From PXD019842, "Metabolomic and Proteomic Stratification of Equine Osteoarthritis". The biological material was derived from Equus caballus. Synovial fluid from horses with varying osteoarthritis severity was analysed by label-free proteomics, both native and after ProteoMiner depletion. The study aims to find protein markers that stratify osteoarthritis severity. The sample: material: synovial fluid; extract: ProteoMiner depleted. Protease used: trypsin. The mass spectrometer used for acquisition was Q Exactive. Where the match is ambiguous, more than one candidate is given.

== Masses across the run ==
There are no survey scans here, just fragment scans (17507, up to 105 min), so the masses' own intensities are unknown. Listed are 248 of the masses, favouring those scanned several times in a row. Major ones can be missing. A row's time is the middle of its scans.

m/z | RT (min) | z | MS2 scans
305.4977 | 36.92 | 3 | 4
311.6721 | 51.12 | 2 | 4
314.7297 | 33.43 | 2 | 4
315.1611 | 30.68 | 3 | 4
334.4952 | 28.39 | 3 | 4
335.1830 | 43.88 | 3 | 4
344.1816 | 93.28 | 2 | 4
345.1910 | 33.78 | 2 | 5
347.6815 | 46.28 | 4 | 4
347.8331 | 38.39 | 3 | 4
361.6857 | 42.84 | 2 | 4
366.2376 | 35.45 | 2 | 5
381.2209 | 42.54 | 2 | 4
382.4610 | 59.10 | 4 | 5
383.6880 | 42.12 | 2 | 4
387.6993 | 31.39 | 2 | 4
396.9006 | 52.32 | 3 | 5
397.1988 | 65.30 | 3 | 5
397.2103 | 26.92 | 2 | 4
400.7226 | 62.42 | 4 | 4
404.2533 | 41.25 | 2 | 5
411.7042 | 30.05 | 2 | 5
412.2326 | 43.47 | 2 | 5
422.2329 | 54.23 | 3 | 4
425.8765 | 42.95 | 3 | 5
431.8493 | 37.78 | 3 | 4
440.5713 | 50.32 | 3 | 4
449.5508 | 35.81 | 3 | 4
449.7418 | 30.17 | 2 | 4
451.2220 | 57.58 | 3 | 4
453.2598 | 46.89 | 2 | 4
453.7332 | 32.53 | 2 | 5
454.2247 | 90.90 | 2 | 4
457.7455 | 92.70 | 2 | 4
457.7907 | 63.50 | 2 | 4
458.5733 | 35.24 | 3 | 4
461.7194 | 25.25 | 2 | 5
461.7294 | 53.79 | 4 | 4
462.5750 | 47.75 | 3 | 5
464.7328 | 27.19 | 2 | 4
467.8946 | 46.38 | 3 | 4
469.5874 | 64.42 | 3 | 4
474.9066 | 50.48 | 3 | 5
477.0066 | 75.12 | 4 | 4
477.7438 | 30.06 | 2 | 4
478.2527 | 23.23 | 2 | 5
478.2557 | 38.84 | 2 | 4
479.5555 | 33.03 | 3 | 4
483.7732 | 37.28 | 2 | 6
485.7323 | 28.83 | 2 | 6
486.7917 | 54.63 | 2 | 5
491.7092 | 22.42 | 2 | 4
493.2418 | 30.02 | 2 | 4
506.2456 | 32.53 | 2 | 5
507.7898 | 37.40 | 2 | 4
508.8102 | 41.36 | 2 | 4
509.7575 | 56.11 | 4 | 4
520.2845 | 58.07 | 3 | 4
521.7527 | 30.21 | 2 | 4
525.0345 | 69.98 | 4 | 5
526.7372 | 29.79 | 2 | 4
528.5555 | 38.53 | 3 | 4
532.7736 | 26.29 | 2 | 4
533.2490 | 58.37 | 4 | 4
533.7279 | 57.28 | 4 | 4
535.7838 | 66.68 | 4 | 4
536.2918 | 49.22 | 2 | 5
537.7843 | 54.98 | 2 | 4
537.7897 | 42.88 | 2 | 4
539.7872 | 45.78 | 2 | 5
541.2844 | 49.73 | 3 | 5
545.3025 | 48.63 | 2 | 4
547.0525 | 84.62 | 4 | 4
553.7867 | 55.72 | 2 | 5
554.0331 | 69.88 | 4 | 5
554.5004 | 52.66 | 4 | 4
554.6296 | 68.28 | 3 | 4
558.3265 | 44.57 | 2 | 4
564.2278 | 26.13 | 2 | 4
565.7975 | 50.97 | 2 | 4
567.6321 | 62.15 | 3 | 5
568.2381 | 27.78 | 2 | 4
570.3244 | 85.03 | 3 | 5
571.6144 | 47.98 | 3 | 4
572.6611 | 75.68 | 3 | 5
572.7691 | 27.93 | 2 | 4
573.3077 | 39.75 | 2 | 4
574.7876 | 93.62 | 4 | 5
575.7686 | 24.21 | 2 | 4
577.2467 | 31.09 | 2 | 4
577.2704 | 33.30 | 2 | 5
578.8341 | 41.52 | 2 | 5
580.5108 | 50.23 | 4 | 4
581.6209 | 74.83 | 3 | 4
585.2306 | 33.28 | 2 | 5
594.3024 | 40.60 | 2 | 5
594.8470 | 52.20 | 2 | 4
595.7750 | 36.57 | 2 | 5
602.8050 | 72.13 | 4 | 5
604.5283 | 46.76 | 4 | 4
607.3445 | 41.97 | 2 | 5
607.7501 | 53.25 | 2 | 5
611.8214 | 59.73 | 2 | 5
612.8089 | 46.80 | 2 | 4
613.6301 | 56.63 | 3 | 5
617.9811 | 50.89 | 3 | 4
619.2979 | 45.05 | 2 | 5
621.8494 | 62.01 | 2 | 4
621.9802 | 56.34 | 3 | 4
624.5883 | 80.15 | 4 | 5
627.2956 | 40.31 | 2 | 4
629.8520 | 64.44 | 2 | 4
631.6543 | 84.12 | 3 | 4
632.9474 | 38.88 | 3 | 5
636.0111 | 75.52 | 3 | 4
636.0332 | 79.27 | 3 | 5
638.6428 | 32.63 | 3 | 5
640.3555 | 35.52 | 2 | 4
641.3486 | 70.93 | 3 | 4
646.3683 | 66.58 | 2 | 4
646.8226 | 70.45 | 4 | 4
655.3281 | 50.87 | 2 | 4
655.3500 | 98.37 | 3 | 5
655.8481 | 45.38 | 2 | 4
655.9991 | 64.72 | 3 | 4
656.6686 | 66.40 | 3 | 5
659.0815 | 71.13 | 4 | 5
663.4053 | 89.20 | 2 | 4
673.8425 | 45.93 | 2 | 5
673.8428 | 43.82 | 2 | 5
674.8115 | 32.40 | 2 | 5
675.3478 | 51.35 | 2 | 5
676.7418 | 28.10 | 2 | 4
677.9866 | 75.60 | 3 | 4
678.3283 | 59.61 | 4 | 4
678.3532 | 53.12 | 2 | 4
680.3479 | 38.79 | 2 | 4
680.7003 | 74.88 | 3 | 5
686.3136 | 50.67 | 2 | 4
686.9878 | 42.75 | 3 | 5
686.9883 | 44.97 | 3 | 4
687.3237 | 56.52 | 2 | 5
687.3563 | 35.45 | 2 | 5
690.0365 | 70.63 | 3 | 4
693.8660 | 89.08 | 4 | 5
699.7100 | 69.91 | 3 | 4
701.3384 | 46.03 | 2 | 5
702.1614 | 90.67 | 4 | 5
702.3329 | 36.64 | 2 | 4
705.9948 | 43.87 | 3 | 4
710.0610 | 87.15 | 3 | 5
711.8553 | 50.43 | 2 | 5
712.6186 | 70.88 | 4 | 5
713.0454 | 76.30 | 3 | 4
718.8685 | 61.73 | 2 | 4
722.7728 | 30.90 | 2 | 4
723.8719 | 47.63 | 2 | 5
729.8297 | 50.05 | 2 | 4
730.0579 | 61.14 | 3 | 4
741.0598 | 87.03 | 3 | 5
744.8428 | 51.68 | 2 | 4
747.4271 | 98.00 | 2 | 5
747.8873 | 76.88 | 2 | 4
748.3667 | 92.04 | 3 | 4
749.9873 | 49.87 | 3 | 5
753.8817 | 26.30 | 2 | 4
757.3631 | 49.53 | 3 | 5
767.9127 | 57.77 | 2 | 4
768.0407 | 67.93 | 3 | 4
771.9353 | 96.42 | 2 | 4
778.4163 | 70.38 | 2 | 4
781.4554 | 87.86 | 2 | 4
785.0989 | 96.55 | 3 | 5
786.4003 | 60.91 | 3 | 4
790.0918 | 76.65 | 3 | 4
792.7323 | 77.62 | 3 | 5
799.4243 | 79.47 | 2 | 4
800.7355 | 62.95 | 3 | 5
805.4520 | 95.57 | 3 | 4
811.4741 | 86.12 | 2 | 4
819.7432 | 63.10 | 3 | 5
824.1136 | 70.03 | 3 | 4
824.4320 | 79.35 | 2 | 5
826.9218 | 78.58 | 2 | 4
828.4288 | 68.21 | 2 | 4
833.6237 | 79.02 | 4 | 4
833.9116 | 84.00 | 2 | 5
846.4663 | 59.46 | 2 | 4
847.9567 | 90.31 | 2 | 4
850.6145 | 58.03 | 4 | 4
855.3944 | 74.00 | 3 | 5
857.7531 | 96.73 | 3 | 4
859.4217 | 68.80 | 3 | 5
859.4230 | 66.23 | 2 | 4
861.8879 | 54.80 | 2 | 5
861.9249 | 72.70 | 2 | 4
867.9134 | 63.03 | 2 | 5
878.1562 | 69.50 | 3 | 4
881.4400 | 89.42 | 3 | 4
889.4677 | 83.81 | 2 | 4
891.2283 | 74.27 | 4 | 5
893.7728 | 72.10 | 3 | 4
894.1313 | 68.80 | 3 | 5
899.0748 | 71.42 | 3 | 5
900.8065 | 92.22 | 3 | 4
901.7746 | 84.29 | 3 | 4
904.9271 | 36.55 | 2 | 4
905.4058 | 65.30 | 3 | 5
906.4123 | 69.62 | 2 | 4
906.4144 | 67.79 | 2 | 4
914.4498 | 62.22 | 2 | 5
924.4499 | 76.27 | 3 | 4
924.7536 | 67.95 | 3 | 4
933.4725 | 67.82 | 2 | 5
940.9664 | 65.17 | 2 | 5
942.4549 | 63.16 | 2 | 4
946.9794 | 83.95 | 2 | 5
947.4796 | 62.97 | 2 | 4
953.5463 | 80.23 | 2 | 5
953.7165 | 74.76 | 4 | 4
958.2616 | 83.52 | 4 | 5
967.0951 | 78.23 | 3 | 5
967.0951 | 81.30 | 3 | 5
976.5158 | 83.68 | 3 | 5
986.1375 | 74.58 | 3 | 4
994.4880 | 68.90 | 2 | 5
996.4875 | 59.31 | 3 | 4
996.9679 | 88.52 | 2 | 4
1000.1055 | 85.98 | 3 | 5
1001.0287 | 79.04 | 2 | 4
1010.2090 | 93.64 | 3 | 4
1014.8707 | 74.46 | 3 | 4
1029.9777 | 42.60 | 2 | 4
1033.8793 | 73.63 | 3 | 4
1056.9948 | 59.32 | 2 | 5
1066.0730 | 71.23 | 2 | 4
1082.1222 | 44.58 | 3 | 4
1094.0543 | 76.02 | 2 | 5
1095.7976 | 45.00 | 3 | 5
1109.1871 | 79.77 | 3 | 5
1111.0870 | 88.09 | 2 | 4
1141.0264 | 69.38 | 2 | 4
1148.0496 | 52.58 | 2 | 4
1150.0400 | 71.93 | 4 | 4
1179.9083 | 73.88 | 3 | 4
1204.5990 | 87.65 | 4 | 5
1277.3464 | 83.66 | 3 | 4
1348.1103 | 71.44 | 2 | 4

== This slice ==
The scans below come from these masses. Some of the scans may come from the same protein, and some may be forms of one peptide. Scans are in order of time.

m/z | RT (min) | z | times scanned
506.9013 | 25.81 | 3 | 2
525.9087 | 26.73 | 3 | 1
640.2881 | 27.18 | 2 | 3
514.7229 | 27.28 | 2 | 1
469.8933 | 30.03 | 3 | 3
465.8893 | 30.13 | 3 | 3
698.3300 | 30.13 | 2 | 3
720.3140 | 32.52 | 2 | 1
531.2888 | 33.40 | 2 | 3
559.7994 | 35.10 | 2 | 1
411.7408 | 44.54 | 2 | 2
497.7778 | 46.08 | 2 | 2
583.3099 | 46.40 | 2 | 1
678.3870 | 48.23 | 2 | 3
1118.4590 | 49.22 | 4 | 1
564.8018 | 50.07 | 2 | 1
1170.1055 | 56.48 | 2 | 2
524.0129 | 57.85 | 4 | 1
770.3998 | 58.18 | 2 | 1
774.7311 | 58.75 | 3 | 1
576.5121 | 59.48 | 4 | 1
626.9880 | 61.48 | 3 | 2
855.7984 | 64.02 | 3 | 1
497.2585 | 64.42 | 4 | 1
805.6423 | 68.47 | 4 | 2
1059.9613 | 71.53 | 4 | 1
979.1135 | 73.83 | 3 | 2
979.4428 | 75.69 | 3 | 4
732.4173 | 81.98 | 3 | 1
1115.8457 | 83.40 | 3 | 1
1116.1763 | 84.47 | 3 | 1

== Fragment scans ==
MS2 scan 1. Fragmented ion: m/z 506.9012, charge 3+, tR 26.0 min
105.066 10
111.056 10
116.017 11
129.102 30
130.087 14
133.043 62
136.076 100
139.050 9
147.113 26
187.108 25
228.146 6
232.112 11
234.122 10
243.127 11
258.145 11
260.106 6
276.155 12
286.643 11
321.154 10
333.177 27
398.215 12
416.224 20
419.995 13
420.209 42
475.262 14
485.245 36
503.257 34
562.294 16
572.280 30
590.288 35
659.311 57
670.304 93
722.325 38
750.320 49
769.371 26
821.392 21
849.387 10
Proposed sequence: RASTSSC[Carbamidomethyl]VYSSGEK [confident, 99%]
Source protein: Complement component 4 binding protein alpha (C4BPA, A0A3Q2HVB6)
Peak assignments: 147.113 = y1, 276.155 = y2, 333.177 = y3, 420.209 = y4, 670.304 = y6, 769.371 = y7, 228.146 = b2, 416.224 = b4, 503.257 = b5, 590.288 = b6, 750.320 = b7, 849.387 = b8, 129.102 = y1-18, 130.087 = y1-17, 258.145 = y2-18, 398.215 = b4-18, 485.245 = b5-18, 243.127 = b5-18^2+, 572.280 = b6-18, 286.643 = b6-18^2+, 475.262 = a5, 562.294 = a6, 722.325 = a7, 821.392 = a8, 232.112 = internal-C[Carbamidomethyl]V-28, 260.106 = internal-C[Carbamidomethyl]V, 133.043 = imm. C(cam), 136.076 = imm. Y

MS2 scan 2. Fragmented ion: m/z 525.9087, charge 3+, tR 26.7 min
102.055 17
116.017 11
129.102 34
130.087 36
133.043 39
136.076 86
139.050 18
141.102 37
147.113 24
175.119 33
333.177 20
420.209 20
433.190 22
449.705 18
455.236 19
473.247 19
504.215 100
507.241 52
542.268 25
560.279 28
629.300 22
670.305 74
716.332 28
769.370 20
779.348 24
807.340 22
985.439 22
Relative to scan 1, the neutral mass is about 57.02 Da heavier. Shared peaks include scan 1's y1, y3, y4, y6 and y7. Shifted by that mass: that scan's b4 to 473.247, b5 to 560.279, b7 to 807.340.
Proposed sequence: [Carbamidomethyl]-RASTSSC[Carbamidomethyl]VYSSGEK [leaning, 65%]
Source protein: Complement component 4 binding protein alpha (C4BPA, A0A3Q2HVB6), if the peptide is right
Peak assignments: 147.113 = y1, 333.177 = y3, 420.209 = y4, 507.241 = y5, 670.305 = y6, 769.370 = y7, 473.247 = b4, 560.279 = b5, 807.340 = b7, 129.102 = y1-18, 130.087 = y1-17, 455.236 = b4-18, 542.268 = b5-18, 629.300 = b6-18, 779.348 = a7, 102.055 = imm. E, 133.043 = imm. C(cam), 136.076 = imm. Y

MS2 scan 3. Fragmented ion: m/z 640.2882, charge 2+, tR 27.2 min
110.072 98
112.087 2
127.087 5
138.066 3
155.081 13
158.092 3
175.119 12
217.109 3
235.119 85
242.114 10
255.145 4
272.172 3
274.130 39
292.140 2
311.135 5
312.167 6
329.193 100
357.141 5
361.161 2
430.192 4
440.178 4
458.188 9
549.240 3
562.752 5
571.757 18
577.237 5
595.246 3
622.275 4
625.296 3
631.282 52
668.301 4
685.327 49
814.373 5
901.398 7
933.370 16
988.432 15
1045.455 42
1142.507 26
Proposed sequence: HPGSSEPGSDGPR [confident, 99%]
Source protein: Fibrinogen alpha chain (FGA, A0A3Q2HTG2)
Peak assignments: 175.119 = y1, 272.172 = y2, 329.193 = y3, 685.327 = y7, 814.373 = y8, 901.398 = y9, 988.432 = y10, 1045.455 = y11, 1142.507 = y12, 571.757 = y12^2+, 235.119 = b2, 292.140 = b3, 595.246 = b6, 158.092 = y1-17, 255.145 = y2-17, 312.167 = y3-17, 668.301 = y7-17, 562.752 = y12-18^2+, 217.109 = b2-18, 274.130 = b3-18, 361.161 = b4-18, 577.237 = b6-18, 933.370 = b10-18, 631.282 = parent-18^2+, 127.087 = internal-PG-28, 155.081 = internal-PG, 242.114 = internal-PGS, 357.141 = internal-PGSD, 458.188 = internal-PGSSE, 110.072 = imm. H, 112.087 = imm. R-17

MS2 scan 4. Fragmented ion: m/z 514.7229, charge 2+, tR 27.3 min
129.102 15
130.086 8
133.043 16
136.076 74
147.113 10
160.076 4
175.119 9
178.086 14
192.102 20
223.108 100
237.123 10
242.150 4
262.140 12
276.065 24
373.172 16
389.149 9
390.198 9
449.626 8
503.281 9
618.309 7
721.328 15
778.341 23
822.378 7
Proposed sequence: SYC[Carbamidomethyl]DIQDK [confident, 99%]
Source protein: Complement component 4 binding protein alpha (C4BPA, A0A3Q2HVB6)
Peak assignments: 147.113 = y1, 262.140 = y2, 390.198 = y3, 503.281 = y4, 618.309 = y5, 778.341 = y6, 129.102 = y1-18, 130.086 = y1-17, 373.172 = y3-17, 223.108 = a2, 242.150 = internal-IQ, 276.065 = internal-C[Carbamidomethyl]D, 389.149 = internal-C[Carbamidomethyl]DI, 133.043 = imm. C(cam), 136.076 = imm. Y

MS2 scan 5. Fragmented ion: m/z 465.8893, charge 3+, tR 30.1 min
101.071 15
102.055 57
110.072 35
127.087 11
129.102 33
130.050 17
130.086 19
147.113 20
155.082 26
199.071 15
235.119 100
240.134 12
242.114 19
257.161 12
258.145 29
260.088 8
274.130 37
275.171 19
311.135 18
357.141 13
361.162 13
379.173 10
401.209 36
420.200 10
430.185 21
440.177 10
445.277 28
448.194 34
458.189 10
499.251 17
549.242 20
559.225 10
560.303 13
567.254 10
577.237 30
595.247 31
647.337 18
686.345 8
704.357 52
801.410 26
Proposed sequence: HPGSSEPGSDGLQK [confident, 99%]
Source protein: Fibrinogen alpha chain (FGA, A0A3Q2HTG2)
Peak assignments: 147.113 = y1, 275.171 = y2, 445.277 = y4, 560.303 = y5, 647.337 = y6, 704.357 = y7, 801.410 = y8, 401.209 = y8^2+, 420.200 = y13^3+, 235.119 = b2, 379.173 = b4, 595.247 = b6, 129.102 = y1-18, 130.086 = y1-17, 257.161 = y2-18, 258.145 = y2-17, 686.345 = y7-18, 274.130 = b3-18, 361.162 = b4-18, 448.194 = b5-18, 577.237 = b6-18, 567.254 = a6, 127.087 = internal-PG-28, 155.082 = internal-PG, 242.114 = internal-PGS, 260.088 = internal-GSD, 357.141 = internal-PGSD, 458.189 = internal-PGSSE, 101.071 = imm. Q, 102.055 = imm. E, 110.072 = imm. H

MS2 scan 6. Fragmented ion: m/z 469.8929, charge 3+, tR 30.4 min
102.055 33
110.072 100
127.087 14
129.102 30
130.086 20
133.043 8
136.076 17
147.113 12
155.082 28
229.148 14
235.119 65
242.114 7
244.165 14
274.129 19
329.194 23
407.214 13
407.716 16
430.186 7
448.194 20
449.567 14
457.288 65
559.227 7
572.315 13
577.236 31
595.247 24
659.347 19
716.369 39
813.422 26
Relative to scan 3, this peptide measures about 128.10 Da heavier. The peaks in common include scan 3's b2 and b6. Shifted by that mass: that scan's y3 to 457.288 (y4 here), y7 to 813.422 (y8 here).
Proposed sequence: HPGSSEPGSDGPRK [confident, 99%]
Source protein: Fibrinogen alpha chain (FGA, A0A3Q2HTG2)
Peak assignments: 147.113 = y1, 457.288 = y4, 229.148 = y4^2+, 572.315 = y5, 659.347 = y6, 716.369 = y7, 813.422 = y8, 407.214 = y8^2+, 235.119 = b2, 595.247 = b6, 129.102 = y1-18, 130.086 = y1-17, 274.129 = b3-18, 448.194 = b5-18, 577.236 = b6-18, 127.087 = internal-PG-28, 155.082 = internal-PG, 242.114 = internal-PGS, 102.055 = imm. E, 110.072 = imm. H

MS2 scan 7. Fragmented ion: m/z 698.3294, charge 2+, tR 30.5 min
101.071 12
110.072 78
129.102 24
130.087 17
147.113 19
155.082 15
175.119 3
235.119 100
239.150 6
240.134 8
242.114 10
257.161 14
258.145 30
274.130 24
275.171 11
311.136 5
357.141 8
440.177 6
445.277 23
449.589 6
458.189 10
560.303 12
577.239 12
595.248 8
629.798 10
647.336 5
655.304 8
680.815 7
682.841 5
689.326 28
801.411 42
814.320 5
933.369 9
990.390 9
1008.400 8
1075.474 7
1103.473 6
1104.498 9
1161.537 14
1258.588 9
Same neutral mass as scan 5, at another charge and at about the same time. The peaks in common include that scan's b2, b6, y1, y2, y4, y5, y6 and y8.
Proposed sequence: HPGSSEPGSDGLQK [confident, 99%]
Source protein: Fibrinogen alpha chain (FGA, A0A3Q2HTG2)
Peak assignments: 147.113 = y1, 275.171 = y2, 445.277 = y4, 560.303 = y5, 647.336 = y6, 801.411 = y8, 1161.537 = y12, 1258.588 = y13, 629.798 = y13^2+, 235.119 = b2, 595.248 = b6, 1008.400 = b11, 129.102 = y1-18, 130.087 = y1-17, 257.161 = y2-18, 258.145 = y2-17, 274.130 = b3-18, 577.239 = b6-18, 933.369 = b10-18, 990.390 = b11-18, 1103.473 = b12-18, 689.326 = parent-18^2+, 155.082 = internal-PG, 242.114 = internal-PGS, 357.141 = internal-PGSD, 458.189 = internal-PGSSE, 101.071 = imm. Q, 110.072 = imm. H

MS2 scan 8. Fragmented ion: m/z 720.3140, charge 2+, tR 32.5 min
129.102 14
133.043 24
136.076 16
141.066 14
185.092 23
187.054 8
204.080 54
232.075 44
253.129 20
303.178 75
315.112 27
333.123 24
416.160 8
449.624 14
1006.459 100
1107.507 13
Proposed sequence: C[Carbamidomethyl]ATTPSFEQDQR [fairly confident, 85%]
Source protein: Coagulation factor XII (F12, F7DGR1)
Peak assignments: 303.178 = y2, 1006.459 = y8, 1107.507 = y9, 232.075 = b2, 333.123 = b3, 315.112 = b3-18, 416.160 = b4-18, 133.043 = a1, 204.080 = a2, 185.092 = internal-PS

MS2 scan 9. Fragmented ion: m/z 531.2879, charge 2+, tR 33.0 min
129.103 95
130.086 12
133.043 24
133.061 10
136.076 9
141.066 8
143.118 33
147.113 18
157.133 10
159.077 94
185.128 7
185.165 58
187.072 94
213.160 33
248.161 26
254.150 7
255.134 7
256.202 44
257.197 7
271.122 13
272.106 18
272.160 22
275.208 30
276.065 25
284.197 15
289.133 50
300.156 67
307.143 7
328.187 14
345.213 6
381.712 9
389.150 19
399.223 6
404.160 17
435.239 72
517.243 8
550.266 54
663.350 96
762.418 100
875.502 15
Proposed sequence: DAIVLDC[Carbamidomethyl]KK [confident, 99%]
Source protein: Complement component 4 binding protein alpha (C4BPA, A0A3Q2HVB6)
Peak assignments: 147.113 = y1, 275.208 = y2, 435.239 = y3, 550.266 = y4, 663.350 = y5, 762.418 = y6, 381.712 = y6^2+, 875.502 = y7, 187.072 = b2, 300.156 = b3, 399.223 = b4, 129.103 = y1-18, 130.086 = y1-17, 257.197 = y2-18, 159.077 = a2, 272.160 = a3, 157.133 = internal-AI-28, 185.128 = internal-AI, 185.165 = internal-IV-28, 213.160 = internal-IV, 276.065 = internal-DC[Carbamidomethyl], 284.197 = internal-AIV, 289.133 = internal-C[Carbamidomethyl]K, 328.187 = internal-VLD, 389.150 = internal-LDC[Carbamidomethyl], 404.160 = internal-DC[Carbamidomethyl]K, 517.243 = internal-LDC[Carbamidomethyl]K, 133.043 = imm. C(cam)

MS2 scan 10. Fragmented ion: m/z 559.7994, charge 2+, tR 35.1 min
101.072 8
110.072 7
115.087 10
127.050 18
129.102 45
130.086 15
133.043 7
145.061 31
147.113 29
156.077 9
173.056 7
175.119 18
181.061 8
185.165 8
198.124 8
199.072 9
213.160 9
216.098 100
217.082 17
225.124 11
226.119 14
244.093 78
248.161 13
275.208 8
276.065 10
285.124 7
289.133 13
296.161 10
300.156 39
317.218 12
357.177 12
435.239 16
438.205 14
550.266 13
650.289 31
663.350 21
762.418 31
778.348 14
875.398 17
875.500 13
Against scan 9, this peptide measures about 57.02 Da heavier. Shared peaks include that scan's y1, y2, y3, y4, y5, y6 and y7. Shifted by that mass: scan 9's b2 to 244.093, b3 to 357.177.
Proposed sequence: [Carbamidomethyl]-DAIVLDC[Carbamidomethyl]KK [leaning, 80%]; else D[Carbamidomethyl]AIVLDC[Carbamidomethyl]KK [doubtful, 5%]
Source protein: Complement component 4 binding protein alpha (C4BPA, A0A3Q2HVB6)
Peak assignments, assuming the first: 147.113 = y1, 275.208 = y2, 435.239 = y3, 550.266 = y4, 663.350 = y5, 762.418 = y6, 875.500 = y7, 173.056 = b1, 244.093 = b2, 357.177 = b3, 129.102 = y1-18, 130.086 = y1-17, 145.061 = a1, 216.098 = a2, 185.165 = internal-IV-28, 213.160 = internal-IV, 276.065 = internal-DC[Carbamidomethyl], 289.133 = internal-C[Carbamidomethyl]K, 133.043 = imm. C(cam)

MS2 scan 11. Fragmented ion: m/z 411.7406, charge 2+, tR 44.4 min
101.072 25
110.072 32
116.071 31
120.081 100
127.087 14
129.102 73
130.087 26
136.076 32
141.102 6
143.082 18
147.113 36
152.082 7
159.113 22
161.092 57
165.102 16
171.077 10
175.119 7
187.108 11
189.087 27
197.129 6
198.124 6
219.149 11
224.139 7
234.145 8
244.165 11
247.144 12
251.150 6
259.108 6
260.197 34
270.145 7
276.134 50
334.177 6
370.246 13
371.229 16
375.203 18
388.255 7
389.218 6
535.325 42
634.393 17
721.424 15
Proposed sequence: TSVFQLK [confident, 99%]
Source protein: Alpha-2-macroglobulin (A2M, F6QAD8)
Peak assignments: 147.113 = y1, 260.197 = y2, 388.255 = y3, 535.325 = y4, 634.393 = y5, 721.424 = y6, 189.087 = b2, 129.102 = y1-18, 130.087 = y1-17, 370.246 = y3-18, 371.229 = y3-17, 171.077 = b2-18, 270.145 = b3-18, 161.092 = a2, 159.113 = internal-SV-28, 187.108 = internal-SV, 219.149 = internal-VF-28, 247.144 = internal-VF, 276.134 = internal-FQ, 334.177 = internal-SVF, 375.203 = internal-VFQ, 389.218 = internal-FQL, 101.072 = imm. Q, 120.081 = imm. F

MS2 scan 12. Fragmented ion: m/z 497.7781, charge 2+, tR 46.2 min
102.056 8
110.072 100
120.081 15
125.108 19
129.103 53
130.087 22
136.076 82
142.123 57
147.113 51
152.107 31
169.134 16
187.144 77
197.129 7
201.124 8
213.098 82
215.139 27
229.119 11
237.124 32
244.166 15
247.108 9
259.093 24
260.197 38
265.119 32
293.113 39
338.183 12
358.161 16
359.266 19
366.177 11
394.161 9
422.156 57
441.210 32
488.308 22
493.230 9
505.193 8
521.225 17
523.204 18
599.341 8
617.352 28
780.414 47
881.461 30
Proposed sequence: LTYEEVLK [confident, 99%]
Source protein: Inter-alpha-trypsin inhibitor heavy chain H1 (ITIH1, A0A9L0S1S1)
Peak assignments: 147.113 = y1, 260.197 = y2, 359.266 = y3, 488.308 = y4, 617.352 = y5, 780.414 = y6, 881.461 = y7, 215.139 = b2, 129.103 = y1-18, 130.087 = y1-17, 599.341 = y5-18, 197.129 = b2-18, 187.144 = a2, 358.161 = internal-EEV, 394.161 = internal-TYE, 422.156 = internal-YEE, 521.225 = internal-YEEV, 523.204 = internal-TYEE, 102.056 = imm. E, 136.076 = imm. Y

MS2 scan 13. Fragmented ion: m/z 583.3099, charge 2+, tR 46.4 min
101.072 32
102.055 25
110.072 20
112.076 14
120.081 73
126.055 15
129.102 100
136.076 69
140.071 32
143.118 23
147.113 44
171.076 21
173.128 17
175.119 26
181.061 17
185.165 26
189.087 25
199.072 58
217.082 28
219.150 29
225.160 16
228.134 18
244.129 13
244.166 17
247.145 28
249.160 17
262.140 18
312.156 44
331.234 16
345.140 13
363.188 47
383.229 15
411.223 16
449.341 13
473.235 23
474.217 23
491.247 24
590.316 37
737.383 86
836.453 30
Proposed sequence: ESLVFVQTDK [confident, 99%]
Source protein: Alpha-2-macroglobulin (A2M, F6RI47)
Peak assignments: 147.113 = y1, 262.140 = y2, 363.188 = y3, 491.247 = y4, 590.316 = y5, 737.383 = y6, 836.453 = y7, 217.082 = b2, 129.102 = y1-18, 244.129 = y2-18, 473.235 = y4-18, 474.217 = y4-17, 199.072 = b2-18, 312.156 = b3-18, 411.223 = b4-18, 102.055 = a1, 189.087 = a2, 219.150 = internal-VF-28, 228.134 = internal-VQ, 247.145 = internal-VF, 345.140 = internal-QTD, 101.072 = imm. Q, 120.081 = imm. F

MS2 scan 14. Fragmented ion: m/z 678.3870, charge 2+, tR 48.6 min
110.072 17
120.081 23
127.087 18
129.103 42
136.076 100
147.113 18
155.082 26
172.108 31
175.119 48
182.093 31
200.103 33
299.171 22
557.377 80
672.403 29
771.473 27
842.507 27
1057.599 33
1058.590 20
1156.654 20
Proposed sequence: QAVNTAVDGVIIR [confident, 99%]
Source protein: Inter-alpha-trypsin inhibitor heavy chain H1 (ITIH1, A0A9L0S1S1)
Peak assignments: 175.119 = y1, 557.377 = y5, 672.403 = y6, 771.473 = y7, 842.507 = y8, 1057.599 = y10, 200.103 = b2, 299.171 = b3, 182.093 = b2-18, 172.108 = a2

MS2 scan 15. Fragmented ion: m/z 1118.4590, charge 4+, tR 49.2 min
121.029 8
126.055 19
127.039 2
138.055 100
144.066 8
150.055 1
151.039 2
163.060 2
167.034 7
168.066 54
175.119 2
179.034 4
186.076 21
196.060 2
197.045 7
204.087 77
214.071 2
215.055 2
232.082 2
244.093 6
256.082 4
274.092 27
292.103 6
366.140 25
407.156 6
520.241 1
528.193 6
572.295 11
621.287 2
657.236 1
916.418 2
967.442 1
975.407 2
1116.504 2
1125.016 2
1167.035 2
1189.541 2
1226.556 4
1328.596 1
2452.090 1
Proposed sequence: DQYITPENVTIQC[Carbamidomethyl]DPHYR, glycosylated (about 2222 Da of glycan, composition uncertain) [fairly confident, 90%]
Source protein: Complement component 4 binding protein alpha (C4BPA, A0A3Q2HVB6)
Peak assignments: 175.119 = y1, 572.295 = y4, 975.407 = y7, 1189.541 = y9, 244.093 = b2, 407.156 = b3, 520.241 = b4, 621.287 = b5, 138.055 = HexNAc fragment oxonium, 144.066 = HexNAc fragment oxonium, 168.066 = HexNAc-2H2O oxonium, 186.076 = HexNAc-H2O oxonium, 204.087 = HexNAc oxonium, 274.092 = NeuAc-H2O oxonium, 292.103 = NeuAc oxonium, 366.140 = HexHexNAc oxonium, 528.193 = Hex2HexNAc oxonium, 657.236 = HexHexNAcNeuAc oxonium, 1125.016 = Y0^2+, 1226.556 = Y1^2+, 2452.090 = Y1

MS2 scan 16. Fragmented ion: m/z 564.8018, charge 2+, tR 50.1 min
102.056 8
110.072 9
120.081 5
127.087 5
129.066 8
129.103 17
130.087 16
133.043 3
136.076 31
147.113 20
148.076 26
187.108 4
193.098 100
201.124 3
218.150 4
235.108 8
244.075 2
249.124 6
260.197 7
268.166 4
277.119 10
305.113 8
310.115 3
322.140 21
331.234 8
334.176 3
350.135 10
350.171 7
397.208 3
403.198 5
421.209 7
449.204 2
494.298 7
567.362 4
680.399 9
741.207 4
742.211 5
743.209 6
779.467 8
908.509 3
Proposed sequence: [Carbamidomethyl]-YEVSVYALK [fairly confident, 85%]
Source protein: Fibronectin (FN1, Q28377)
Peak assignments: 147.113 = y1, 260.197 = y2, 331.234 = y3, 494.298 = y4, 680.399 = y6, 779.467 = y7, 908.509 = y8, 350.135 = b2, 449.204 = b3, 129.103 = y1-18, 130.087 = y1-17, 193.098 = a1, 322.140 = a2, 421.209 = a3, 187.108 = internal-VS, 235.108 = internal-YA, 334.176 = internal-VYA, 350.171 = internal-SVY, 102.056 = imm. E, 136.076 = imm. Y

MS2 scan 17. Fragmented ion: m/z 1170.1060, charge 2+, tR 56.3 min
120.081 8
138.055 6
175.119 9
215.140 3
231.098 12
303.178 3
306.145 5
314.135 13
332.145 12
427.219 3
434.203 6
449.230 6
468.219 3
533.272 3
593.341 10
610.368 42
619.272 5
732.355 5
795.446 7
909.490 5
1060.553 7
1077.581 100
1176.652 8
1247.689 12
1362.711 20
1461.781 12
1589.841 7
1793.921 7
Proposed sequence: TETITGFQVDAVPANGQPPIQR [confident, 99%]
Source protein: Fibronectin (FN1, Q28377)
Peak assignments: 175.119 = y1, 303.178 = y2, 610.368 = y5, 795.446 = y7, 909.490 = y8, 1077.581 = y10, 1176.652 = y11, 1247.689 = y12, 1362.711 = y13, 1461.781 = y14, 1589.841 = y15, 1793.921 = y17, 231.098 = b2, 332.145 = b3, 593.341 = y5-17, 1060.553 = y10-17, 314.135 = b3-18, 427.219 = b4-18, 732.355 = b7-18, 215.140 = internal-TI, 306.145 = internal-TGF, 434.203 = internal-TGFQ, 468.219 = internal-PANGQ, 120.081 = imm. F

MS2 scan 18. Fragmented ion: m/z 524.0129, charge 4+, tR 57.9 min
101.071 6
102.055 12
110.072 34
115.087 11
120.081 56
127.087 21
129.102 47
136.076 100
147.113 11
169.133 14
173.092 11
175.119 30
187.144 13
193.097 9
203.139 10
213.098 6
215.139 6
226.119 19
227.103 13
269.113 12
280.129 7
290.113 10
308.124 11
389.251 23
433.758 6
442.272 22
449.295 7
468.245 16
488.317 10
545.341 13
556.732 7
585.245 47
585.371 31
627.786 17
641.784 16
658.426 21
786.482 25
Proposed sequence: YTC[Carbamidomethyl]HVQH[Carbamidomethyl]EGLPEPVTLR [doubtful, 15%]; else YTC[Carbamidomethyl]H[Carbamidomethyl]VQHEGLPEPVTLR [doubtful, 10%]; else [Carbamidomethyl]-YTC[Carbamidomethyl]HVQHEGLPEPVTLR [doubtful, 10%]
Source protein: a variant or close relative of Ig-like domain-containing protein (A0A3Q2HJE2), if the peptide is right
Peak assignments, assuming the first: 175.119 = y1, 389.251 = y3, 488.317 = y4, 585.371 = y5, 556.732 = b8^2+, 585.245 = b9^2+, 641.784 = b10^2+, 187.144 = internal-TL-28, 215.139 = internal-TL, 227.103 = internal-PE, 101.071 = imm. Q, 102.055 = imm. E, 110.072 = imm. H, 136.076 = imm. Y

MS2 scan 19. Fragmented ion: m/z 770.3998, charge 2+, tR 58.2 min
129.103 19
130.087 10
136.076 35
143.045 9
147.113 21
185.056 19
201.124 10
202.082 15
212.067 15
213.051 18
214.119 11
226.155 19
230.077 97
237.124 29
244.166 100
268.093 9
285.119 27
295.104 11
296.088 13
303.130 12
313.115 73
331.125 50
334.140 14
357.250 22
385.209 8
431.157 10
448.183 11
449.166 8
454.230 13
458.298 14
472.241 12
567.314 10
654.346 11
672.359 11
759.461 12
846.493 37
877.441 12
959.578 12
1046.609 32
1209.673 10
Proposed sequence: DNTYSLSSTLTLPK [confident, 99%]
Source protein: Ig-like domain-containing protein (A0A3Q2LJM7)
Peak assignments: 147.113 = y1, 244.166 = y2, 357.250 = y3, 458.298 = y4, 759.461 = y7, 846.493 = y8, 959.578 = y9, 1046.609 = y10, 1209.673 = y11, 230.077 = b2, 331.125 = b3, 129.103 = y1-18, 130.087 = y1-17, 226.155 = y2-18, 212.067 = b2-18, 213.051 = b2-17, 313.115 = b3-18, 202.082 = a2, 303.130 = a3, 201.124 = internal-SL, 136.076 = imm. Y

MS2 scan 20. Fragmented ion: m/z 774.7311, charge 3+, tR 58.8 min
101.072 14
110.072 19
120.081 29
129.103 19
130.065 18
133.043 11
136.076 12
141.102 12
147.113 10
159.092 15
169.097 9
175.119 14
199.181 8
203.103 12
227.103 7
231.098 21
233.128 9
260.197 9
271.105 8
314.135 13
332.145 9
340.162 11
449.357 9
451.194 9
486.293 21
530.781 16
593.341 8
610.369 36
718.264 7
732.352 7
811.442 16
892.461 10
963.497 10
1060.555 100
Proposed sequence: TETITGFQVDAVPAN[Ammonia-loss]GQPPIQR [doubtful, 25%]; else TETITGFQVDAVPANGQ[Ammonia-loss]PPIQR [doubtful, 10%]
Source protein: Fibronectin (FN1, Q28377), if the peptide is right
Peak assignments, assuming the first: 175.119 = y1, 610.369 = y5, 892.461 = y8, 963.497 = y9, 1060.555 = y10, 530.781 = y10^2+, 231.098 = b2, 332.145 = b3, 593.341 = y5-17, 314.135 = b3-18, 732.352 = b7-18, 203.103 = a2, 141.102 = internal-PA-28, 169.097 = internal-PA, 451.194 = internal-PAN[Ammonia-loss]GQ, 101.072 = imm. Q, 120.081 = imm. F

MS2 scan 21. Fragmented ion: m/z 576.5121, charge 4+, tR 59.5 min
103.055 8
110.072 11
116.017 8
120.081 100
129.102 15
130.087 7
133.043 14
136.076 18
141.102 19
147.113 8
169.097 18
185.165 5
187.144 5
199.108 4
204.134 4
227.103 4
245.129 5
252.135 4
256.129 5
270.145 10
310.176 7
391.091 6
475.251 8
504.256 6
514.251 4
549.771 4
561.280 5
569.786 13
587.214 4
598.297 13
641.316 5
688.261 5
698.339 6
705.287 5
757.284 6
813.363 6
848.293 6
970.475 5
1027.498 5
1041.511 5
Proposed sequence: TPVC[Carbamidomethyl]DDC[Carbamidomethyl]IFPATIDHGH[Carbamidomethyl]YK [tentative, 60%]; else TPVC[Carbamidomethyl]DDC[Carbamidomethyl]IFPATIDH[Carbamidomethyl]GHYK [doubtful, 15%]
Source protein: Complement component 4 binding protein alpha (C4BPA, A0A3Q2HVB6), if the peptide is right
Peak assignments, assuming the first: 147.113 = y1, 310.176 = y2, 504.256 = y3, 561.280 = y4, 698.339 = y5, 813.363 = y6, 1027.498 = y8, 514.251 = y8^2+, 549.771 = y9^2+, 598.297 = y10^2+, 199.108 = b2, 688.261 = b6, 848.293 = b7, 129.102 = y1-18, 130.087 = y1-17, 141.102 = internal-PA-28, 169.097 = internal-PA, 245.129 = internal-FP, 252.135 = internal-PAT-18, 270.145 = internal-PAT, 391.091 = internal-C[Carbamidomethyl]DD, 587.214 = internal-PVC[Carbamidomethyl]DD, 110.072 = imm. H, 120.081 = imm. F, 133.043 = imm. C(cam), 136.076 = imm. Y

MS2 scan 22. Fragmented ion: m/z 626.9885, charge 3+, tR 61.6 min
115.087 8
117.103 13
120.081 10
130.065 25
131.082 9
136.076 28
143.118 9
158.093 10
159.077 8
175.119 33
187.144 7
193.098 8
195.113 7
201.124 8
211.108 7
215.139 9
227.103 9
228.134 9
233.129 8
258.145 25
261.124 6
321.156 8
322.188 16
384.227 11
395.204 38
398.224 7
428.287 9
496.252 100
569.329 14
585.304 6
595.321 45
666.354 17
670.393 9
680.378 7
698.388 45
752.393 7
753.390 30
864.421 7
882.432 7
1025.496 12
Proposed sequence: unidentified

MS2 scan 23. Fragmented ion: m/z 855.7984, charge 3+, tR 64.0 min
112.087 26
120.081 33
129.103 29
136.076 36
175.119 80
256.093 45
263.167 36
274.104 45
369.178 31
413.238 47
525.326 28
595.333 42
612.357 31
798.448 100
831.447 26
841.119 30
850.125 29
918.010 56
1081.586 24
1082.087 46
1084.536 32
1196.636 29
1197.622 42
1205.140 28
Proposed sequence: [Carbamidomethyl]-DTLTSRPAQGIVTTLENVSPPRR [doubtful, 35%]
Source protein: Fibronectin (FN1, Q28377), if the peptide is right
Peak assignments: 175.119 = y1, 525.326 = y4, 263.167 = y4^2+, 612.357 = y5, 413.238 = y7^2+, 918.010 = y17^2+, 798.448 = y22^3+, 274.104 = b2, 1084.536 = b10, 1197.622 = b11, 595.333 = y5-17, 1081.586 = y20-17^2+, 256.093 = b2-18, 369.178 = b3-18, 850.125 = parent-17^3+, 112.087 = imm. R-17, 1082.087 = y20-17^2+ 13C

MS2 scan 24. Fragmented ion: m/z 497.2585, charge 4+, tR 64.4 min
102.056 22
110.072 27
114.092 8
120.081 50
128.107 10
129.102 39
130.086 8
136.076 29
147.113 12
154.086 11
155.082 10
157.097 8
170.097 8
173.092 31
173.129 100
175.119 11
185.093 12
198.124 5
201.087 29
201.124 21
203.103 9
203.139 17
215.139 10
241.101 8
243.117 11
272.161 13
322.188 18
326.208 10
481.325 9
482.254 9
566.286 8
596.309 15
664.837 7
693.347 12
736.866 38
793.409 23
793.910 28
Proposed sequence: SLAELSGHLDRQVEEFR [confident, 99%]
Source protein: Apolipoprotein A-IV (APOA4, A0A5F5PEE6)
Peak assignments: 175.119 = y1, 322.188 = y2, 482.254 = y7^2+, 596.309 = y9^2+, 664.837 = y10^2+, 693.347 = y11^2+, 736.866 = y12^2+, 793.409 = y13^2+, 201.124 = b2, 272.161 = b3, 173.129 = a2, 173.092 = internal-AE-28, 201.087 = internal-AE, 102.056 = imm. E, 110.072 = imm. H, 120.081 = imm. F, 793.910 = y13^2+ 13C

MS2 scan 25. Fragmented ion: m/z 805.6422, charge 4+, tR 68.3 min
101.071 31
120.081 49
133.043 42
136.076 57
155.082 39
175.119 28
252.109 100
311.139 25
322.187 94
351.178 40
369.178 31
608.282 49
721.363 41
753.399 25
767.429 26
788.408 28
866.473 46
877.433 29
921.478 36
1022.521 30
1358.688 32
Proposed sequence: [Carbamidomethyl]-GHVLFRPTVGQQQSC[Carbamidomethyl]PTC[Carbamidomethyl]STSLLNGDFR [doubtful, 30%]; else GH[Carbamidomethyl]VLFRPTVGQQQSC[Carbamidomethyl]PTC[Carbamidomethyl]STSLLNGDFR [doubtful, 5%]
Source protein: Inter-alpha-trypsin inhibitor heavy chain H1 (ITIH1, A0A9L0S1S1), if the peptide is right
Peak assignments, assuming the first: 175.119 = y1, 322.187 = y2, 608.282 = y5, 721.363 = y6, 921.478 = y8, 1022.521 = y9, 252.109 = b2, 351.178 = b3, 767.429 = b6, 753.399 = b13^2+, 788.408 = b14-17^2+, 101.071 = imm. Q, 120.081 = imm. F, 133.043 = imm. C(cam)

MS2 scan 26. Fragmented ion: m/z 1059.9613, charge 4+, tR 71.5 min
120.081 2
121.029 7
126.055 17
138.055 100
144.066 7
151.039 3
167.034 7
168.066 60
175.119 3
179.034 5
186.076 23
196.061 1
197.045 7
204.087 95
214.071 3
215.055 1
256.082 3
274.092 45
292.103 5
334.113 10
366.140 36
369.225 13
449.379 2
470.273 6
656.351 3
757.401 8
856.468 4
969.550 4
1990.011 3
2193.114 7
Proposed sequence: FIN[Glycan:HexNAc5Hex4NeuAc2]ETESTVIVTWTPPR with an M+1 precursor [fairly confident, 90%]
Source protein: Fibronectin (FN1, Q28377)
Peak assignments: 175.119 = y1, 369.225 = y3, 470.273 = y4, 656.351 = y5, 757.401 = y6, 856.468 = y7, 969.550 = y8, 138.055 = HexNAc fragment oxonium, 144.066 = HexNAc fragment oxonium, 168.066 = HexNAc-2H2O oxonium, 186.076 = HexNAc-H2O oxonium, 204.087 = HexNAc oxonium, 274.092 = NeuAc-H2O oxonium, 292.103 = NeuAc oxonium, 366.140 = HexHexNAc oxonium, 1990.011 = Y0, 2193.114 = Y1, 120.081 = imm. F

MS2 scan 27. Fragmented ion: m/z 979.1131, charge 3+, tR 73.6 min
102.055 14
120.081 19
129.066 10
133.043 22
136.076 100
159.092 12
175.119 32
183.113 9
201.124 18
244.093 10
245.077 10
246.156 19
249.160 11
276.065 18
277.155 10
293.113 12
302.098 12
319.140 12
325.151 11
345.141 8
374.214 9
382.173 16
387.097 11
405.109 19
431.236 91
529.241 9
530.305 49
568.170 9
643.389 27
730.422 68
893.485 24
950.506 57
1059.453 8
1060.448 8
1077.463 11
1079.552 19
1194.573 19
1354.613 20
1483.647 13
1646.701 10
Proposed sequence: EVNGFWTNEVLYEC[Carbamidomethyl]DEGYSLVGQAR [confident, 99%]
Source protein: Complement component 4 binding protein alpha (C4BPA, A0A3Q2HVB6)
Peak assignments: 175.119 = y1, 246.156 = y2, 374.214 = y3, 431.236 = y4, 530.305 = y5, 643.389 = y6, 730.422 = y7, 893.485 = y8, 950.506 = y9, 1079.552 = y10, 1194.573 = y11, 1354.613 = y12, 1483.647 = y13, 1646.701 = y14, 1077.463 = b9, 325.151 = b3-18, 382.173 = b4-18, 529.241 = b5-18, 1059.453 = b9-18, 1060.448 = b9-17, 102.055 = a1, 201.124 = a2, 244.093 = internal-NE, 245.077 = internal-DE, 249.160 = internal-LY-28, 276.065 = internal-C[Carbamidomethyl]D, 277.155 = internal-LY, 293.113 = internal-YE, 302.098 = internal-DEG, 319.140 = internal-NGF, 345.141 = internal-TNE, 387.097 = internal-EC[Carbamidomethyl]D-18, 405.109 = internal-EC[Carbamidomethyl]D, 568.170 = internal-YEC[Carbamidomethyl]D, 120.081 = imm. F, 133.043 = imm. C(cam), 136.076 = imm. Y, 159.092 = imm. W

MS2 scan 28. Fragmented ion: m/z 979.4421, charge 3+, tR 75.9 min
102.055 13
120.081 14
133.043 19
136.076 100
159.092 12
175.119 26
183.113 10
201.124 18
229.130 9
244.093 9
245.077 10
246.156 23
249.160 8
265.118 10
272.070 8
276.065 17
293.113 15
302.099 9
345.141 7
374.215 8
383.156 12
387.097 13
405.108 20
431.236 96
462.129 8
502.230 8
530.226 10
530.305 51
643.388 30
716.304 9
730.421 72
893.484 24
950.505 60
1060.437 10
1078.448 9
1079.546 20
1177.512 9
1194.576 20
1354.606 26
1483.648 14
Compared with scan 27, this peptide measures about 0.99 Da heavier. Shared peaks include scan 27's y6, y7, y8, y9, y10, y11, y12 and y13. Moved by the same mass: that scan's b9 to 1078.448.
Proposed sequence: EVN[Deamidated]GFWTNEVLYEC[Carbamidomethyl]DEGYSLVGQAR [fairly confident, 90%]
Source protein: Complement component 4 binding protein alpha (C4BPA, A0A3Q2HVB6)
Peak assignments: 175.119 = y1, 246.156 = y2, 374.215 = y3, 431.236 = y4, 530.305 = y5, 643.388 = y6, 730.421 = y7, 893.484 = y8, 950.505 = y9, 1079.546 = y10, 1194.576 = y11, 1354.606 = y12, 1483.648 = y13, 1078.448 = b9, 1177.512 = b10, 229.130 = y2-17, 383.156 = b4-18, 530.226 = b5-18, 716.304 = b6-18, 1060.437 = b9-18, 102.055 = a1, 201.124 = a2, 244.093 = internal-NE, 245.077 = internal-DE, 265.118 = internal-YE-28, 276.065 = internal-C[Carbamidomethyl]D, 293.113 = internal-YE, 302.099 = internal-DEG, 345.141 = internal-TNE, 387.097 = internal-EC[Carbamidomethyl]D-18, 405.108 = internal-EC[Carbamidomethyl]D, 462.129 = internal-C[Carbamidomethyl]DEG, 120.081 = imm. F, 133.043 = imm. C(cam), 136.076 = imm. Y, 159.092 = imm. W

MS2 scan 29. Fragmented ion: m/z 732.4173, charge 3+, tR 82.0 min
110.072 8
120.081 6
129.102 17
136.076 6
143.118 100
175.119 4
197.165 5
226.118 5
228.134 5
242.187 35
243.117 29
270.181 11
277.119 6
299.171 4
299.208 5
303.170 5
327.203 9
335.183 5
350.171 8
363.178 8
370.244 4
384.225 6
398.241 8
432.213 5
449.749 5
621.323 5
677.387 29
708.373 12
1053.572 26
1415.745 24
Proposed sequence: [Carbamidomethyl]-IVGGLVALPGAHPYIAALYSR [tentative, 40%]
Source protein: Coagulation factor XII (F12, F7DGR1), if the peptide is right
Peak assignments: 175.119 = y1, 1053.572 = y9, 1415.745 = y13, 708.373 = y13^2+, 270.181 = b2, 327.203 = b3, 384.225 = b4, 143.118 = a1, 242.187 = a2, 299.208 = a3, 226.118 = internal-PGA, 228.134 = internal-GGL, 363.178 = internal-PGAH, 110.072 = imm. H, 136.076 = imm. Y

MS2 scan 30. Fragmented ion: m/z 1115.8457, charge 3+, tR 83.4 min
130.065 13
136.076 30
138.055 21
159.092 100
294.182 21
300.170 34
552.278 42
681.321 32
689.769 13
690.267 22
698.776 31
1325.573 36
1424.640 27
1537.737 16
Proposed sequence: YADQDQNSIC[Carbamidomethyl]NSLLWLVENC[Carbamidomethyl]QLENGSFK [tentative, 60%]
Source protein: Complement C5 (C5, A0A9L0RMF3), if the peptide is right
Peak assignments: 294.182 = y2, 552.278 = y5, 681.321 = y6, 1325.573 = y11, 1424.640 = y12, 1537.737 = y13, 300.170 = internal-LW, 136.076 = imm. Y, 159.092 = imm. W

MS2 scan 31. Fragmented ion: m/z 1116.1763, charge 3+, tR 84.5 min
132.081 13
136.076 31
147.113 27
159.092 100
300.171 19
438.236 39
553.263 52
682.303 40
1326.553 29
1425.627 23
Proposed sequence: YADQDQNSIC[Carbamidomethyl]NSLLWLVENC[Carbamidomethyl]QLEN[Deamidated]GSFK [tentative, 60%]
Source protein: Complement C5 (C5, A0A9L0RMF3), if the peptide is right
Peak assignments: 147.113 = y1, 438.236 = y4, 553.263 = y5, 682.303 = y6, 1326.553 = y11, 1425.627 = y12, 300.171 = internal-LW, 136.076 = imm. Y, 159.092 = imm. W

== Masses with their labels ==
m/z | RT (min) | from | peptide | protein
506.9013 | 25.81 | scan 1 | RASTSSC[Carbamidomethyl]VYSSGEK | C4BPA
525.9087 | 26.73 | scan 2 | [Carbamidomethyl]-RASTSSC[Carbamidomethyl]VYSSGEK (uncertain) | C4BPA, if the peptide is right
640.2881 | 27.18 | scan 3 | HPGSSEPGSDGPR | FGA
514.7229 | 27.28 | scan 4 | SYC[Carbamidomethyl]DIQDK | C4BPA
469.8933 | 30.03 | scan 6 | HPGSSEPGSDGPRK | FGA
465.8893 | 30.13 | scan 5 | HPGSSEPGSDGLQK | FGA
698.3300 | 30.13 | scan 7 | HPGSSEPGSDGLQK | FGA
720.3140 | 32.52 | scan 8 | C[Carbamidomethyl]ATTPSFEQDQR | F12
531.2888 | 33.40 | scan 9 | DAIVLDC[Carbamidomethyl]KK | C4BPA
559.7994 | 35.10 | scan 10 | [Carbamidomethyl]-DAIVLDC[Carbamidomethyl]KK (site uncertain) | C4BPA
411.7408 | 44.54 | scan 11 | TSVFQLK | A2M
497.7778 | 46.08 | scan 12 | LTYEEVLK | ITIH1
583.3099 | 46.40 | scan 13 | ESLVFVQTDK | A2M
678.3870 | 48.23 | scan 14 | QAVNTAVDGVIIR | ITIH1
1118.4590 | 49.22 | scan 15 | DQYITPENVTIQC[Carbamidomethyl]DPHYR with an N-glycan of about 2222 Da, composition not settled | C4BPA
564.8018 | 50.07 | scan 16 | [Carbamidomethyl]-YEVSVYALK | FN1
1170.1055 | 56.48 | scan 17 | TETITGFQVDAVPANGQPPIQR | FN1
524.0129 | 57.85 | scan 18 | YTC[Carbamidomethyl]HVQH[Carbamidomethyl]EGLPEPVTLR (only a guess) | a variant or close relative of Ig-like domain-containing protein (A0A3Q2HJE2), if the peptide is right
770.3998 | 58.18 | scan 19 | DNTYSLSSTLTLPK | Ig-like domain-containing protein (A0A3Q2LJM7)
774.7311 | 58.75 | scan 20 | TETITGFQVDAVPAN[Ammonia-loss]GQPPIQR (only a guess) | FN1, if the peptide is right
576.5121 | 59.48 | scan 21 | TPVC[Carbamidomethyl]DDC[Carbamidomethyl]IFPATIDHGH[Carbamidomethyl]YK (uncertain) | C4BPA, if the peptide is right
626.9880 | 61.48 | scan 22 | unknown | -
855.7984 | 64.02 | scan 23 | [Carbamidomethyl]-DTLTSRPAQGIVTTLENVSPPRR (only a guess) | FN1, if the peptide is right
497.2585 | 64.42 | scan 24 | SLAELSGHLDRQVEEFR | APOA4
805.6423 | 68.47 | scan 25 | [Carbamidomethyl]-GHVLFRPTVGQQQSC[Carbamidomethyl]PTC[Carbamidomethyl]STSLLNGDFR (only a guess) | ITIH1, if the peptide is right
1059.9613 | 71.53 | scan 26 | FIN[Glycan:HexNAc5Hex4NeuAc2]ETESTVIVTWTPPR with an M+1 precursor | FN1
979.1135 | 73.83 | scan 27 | EVNGFWTNEVLYEC[Carbamidomethyl]DEGYSLVGQAR | C4BPA
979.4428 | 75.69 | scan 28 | EVN[Deamidated]GFWTNEVLYEC[Carbamidomethyl]DEGYSLVGQAR | C4BPA
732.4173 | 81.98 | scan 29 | [Carbamidomethyl]-IVGGLVALPGAHPYIAALYSR (only a guess) | F12, if the peptide is right
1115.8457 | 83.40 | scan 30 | YADQDQNSIC[Carbamidomethyl]NSLLWLVENC[Carbamidomethyl]QLENGSFK (uncertain) | Complement C5 (A0A9L0RMF3), if the peptide is right
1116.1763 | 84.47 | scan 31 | YADQDQNSIC[Carbamidomethyl]NSLLWLVENC[Carbamidomethyl]QLEN[Deamidated]GSFK (uncertain) | Complement C5 (A0A9L0RMF3), if the peptide is right

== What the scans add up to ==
- Scans 1, 4, 9, 10, 15, 27 and 28: 5 peptides of Complement component 4 binding protein alpha (C4BPA, A0A3Q2HVB6). These scans cover residues 269-276, 379-387, 501-514, 558-582 and 616-633 of its 714 residues. Scans 2 and 21 may belong here too.
- Scans 3, 5, 6 and 7: 3 peptides of Fibrinogen alpha chain (FGA, A0A3Q2HTG2). These scans cover residues 412-425 and 451-464 of its 733 residues.
- Scans 12 and 14: 2 peptides of Inter-alpha-trypsin inhibitor heavy chain H1 (ITIH1, A0A9L0S1S1). These scans cover residues 41-53 and 161-168 of its 908 residues. Scan 25 may belong here too.
- Scans 16, 17 and 26: 3 peptides of Fibronectin (FN1, Q28377). These scans cover residues 1005-1021, 1879-1887 and 1929-1950 of its 2477 residues. Scans 20 and 23 may belong here too.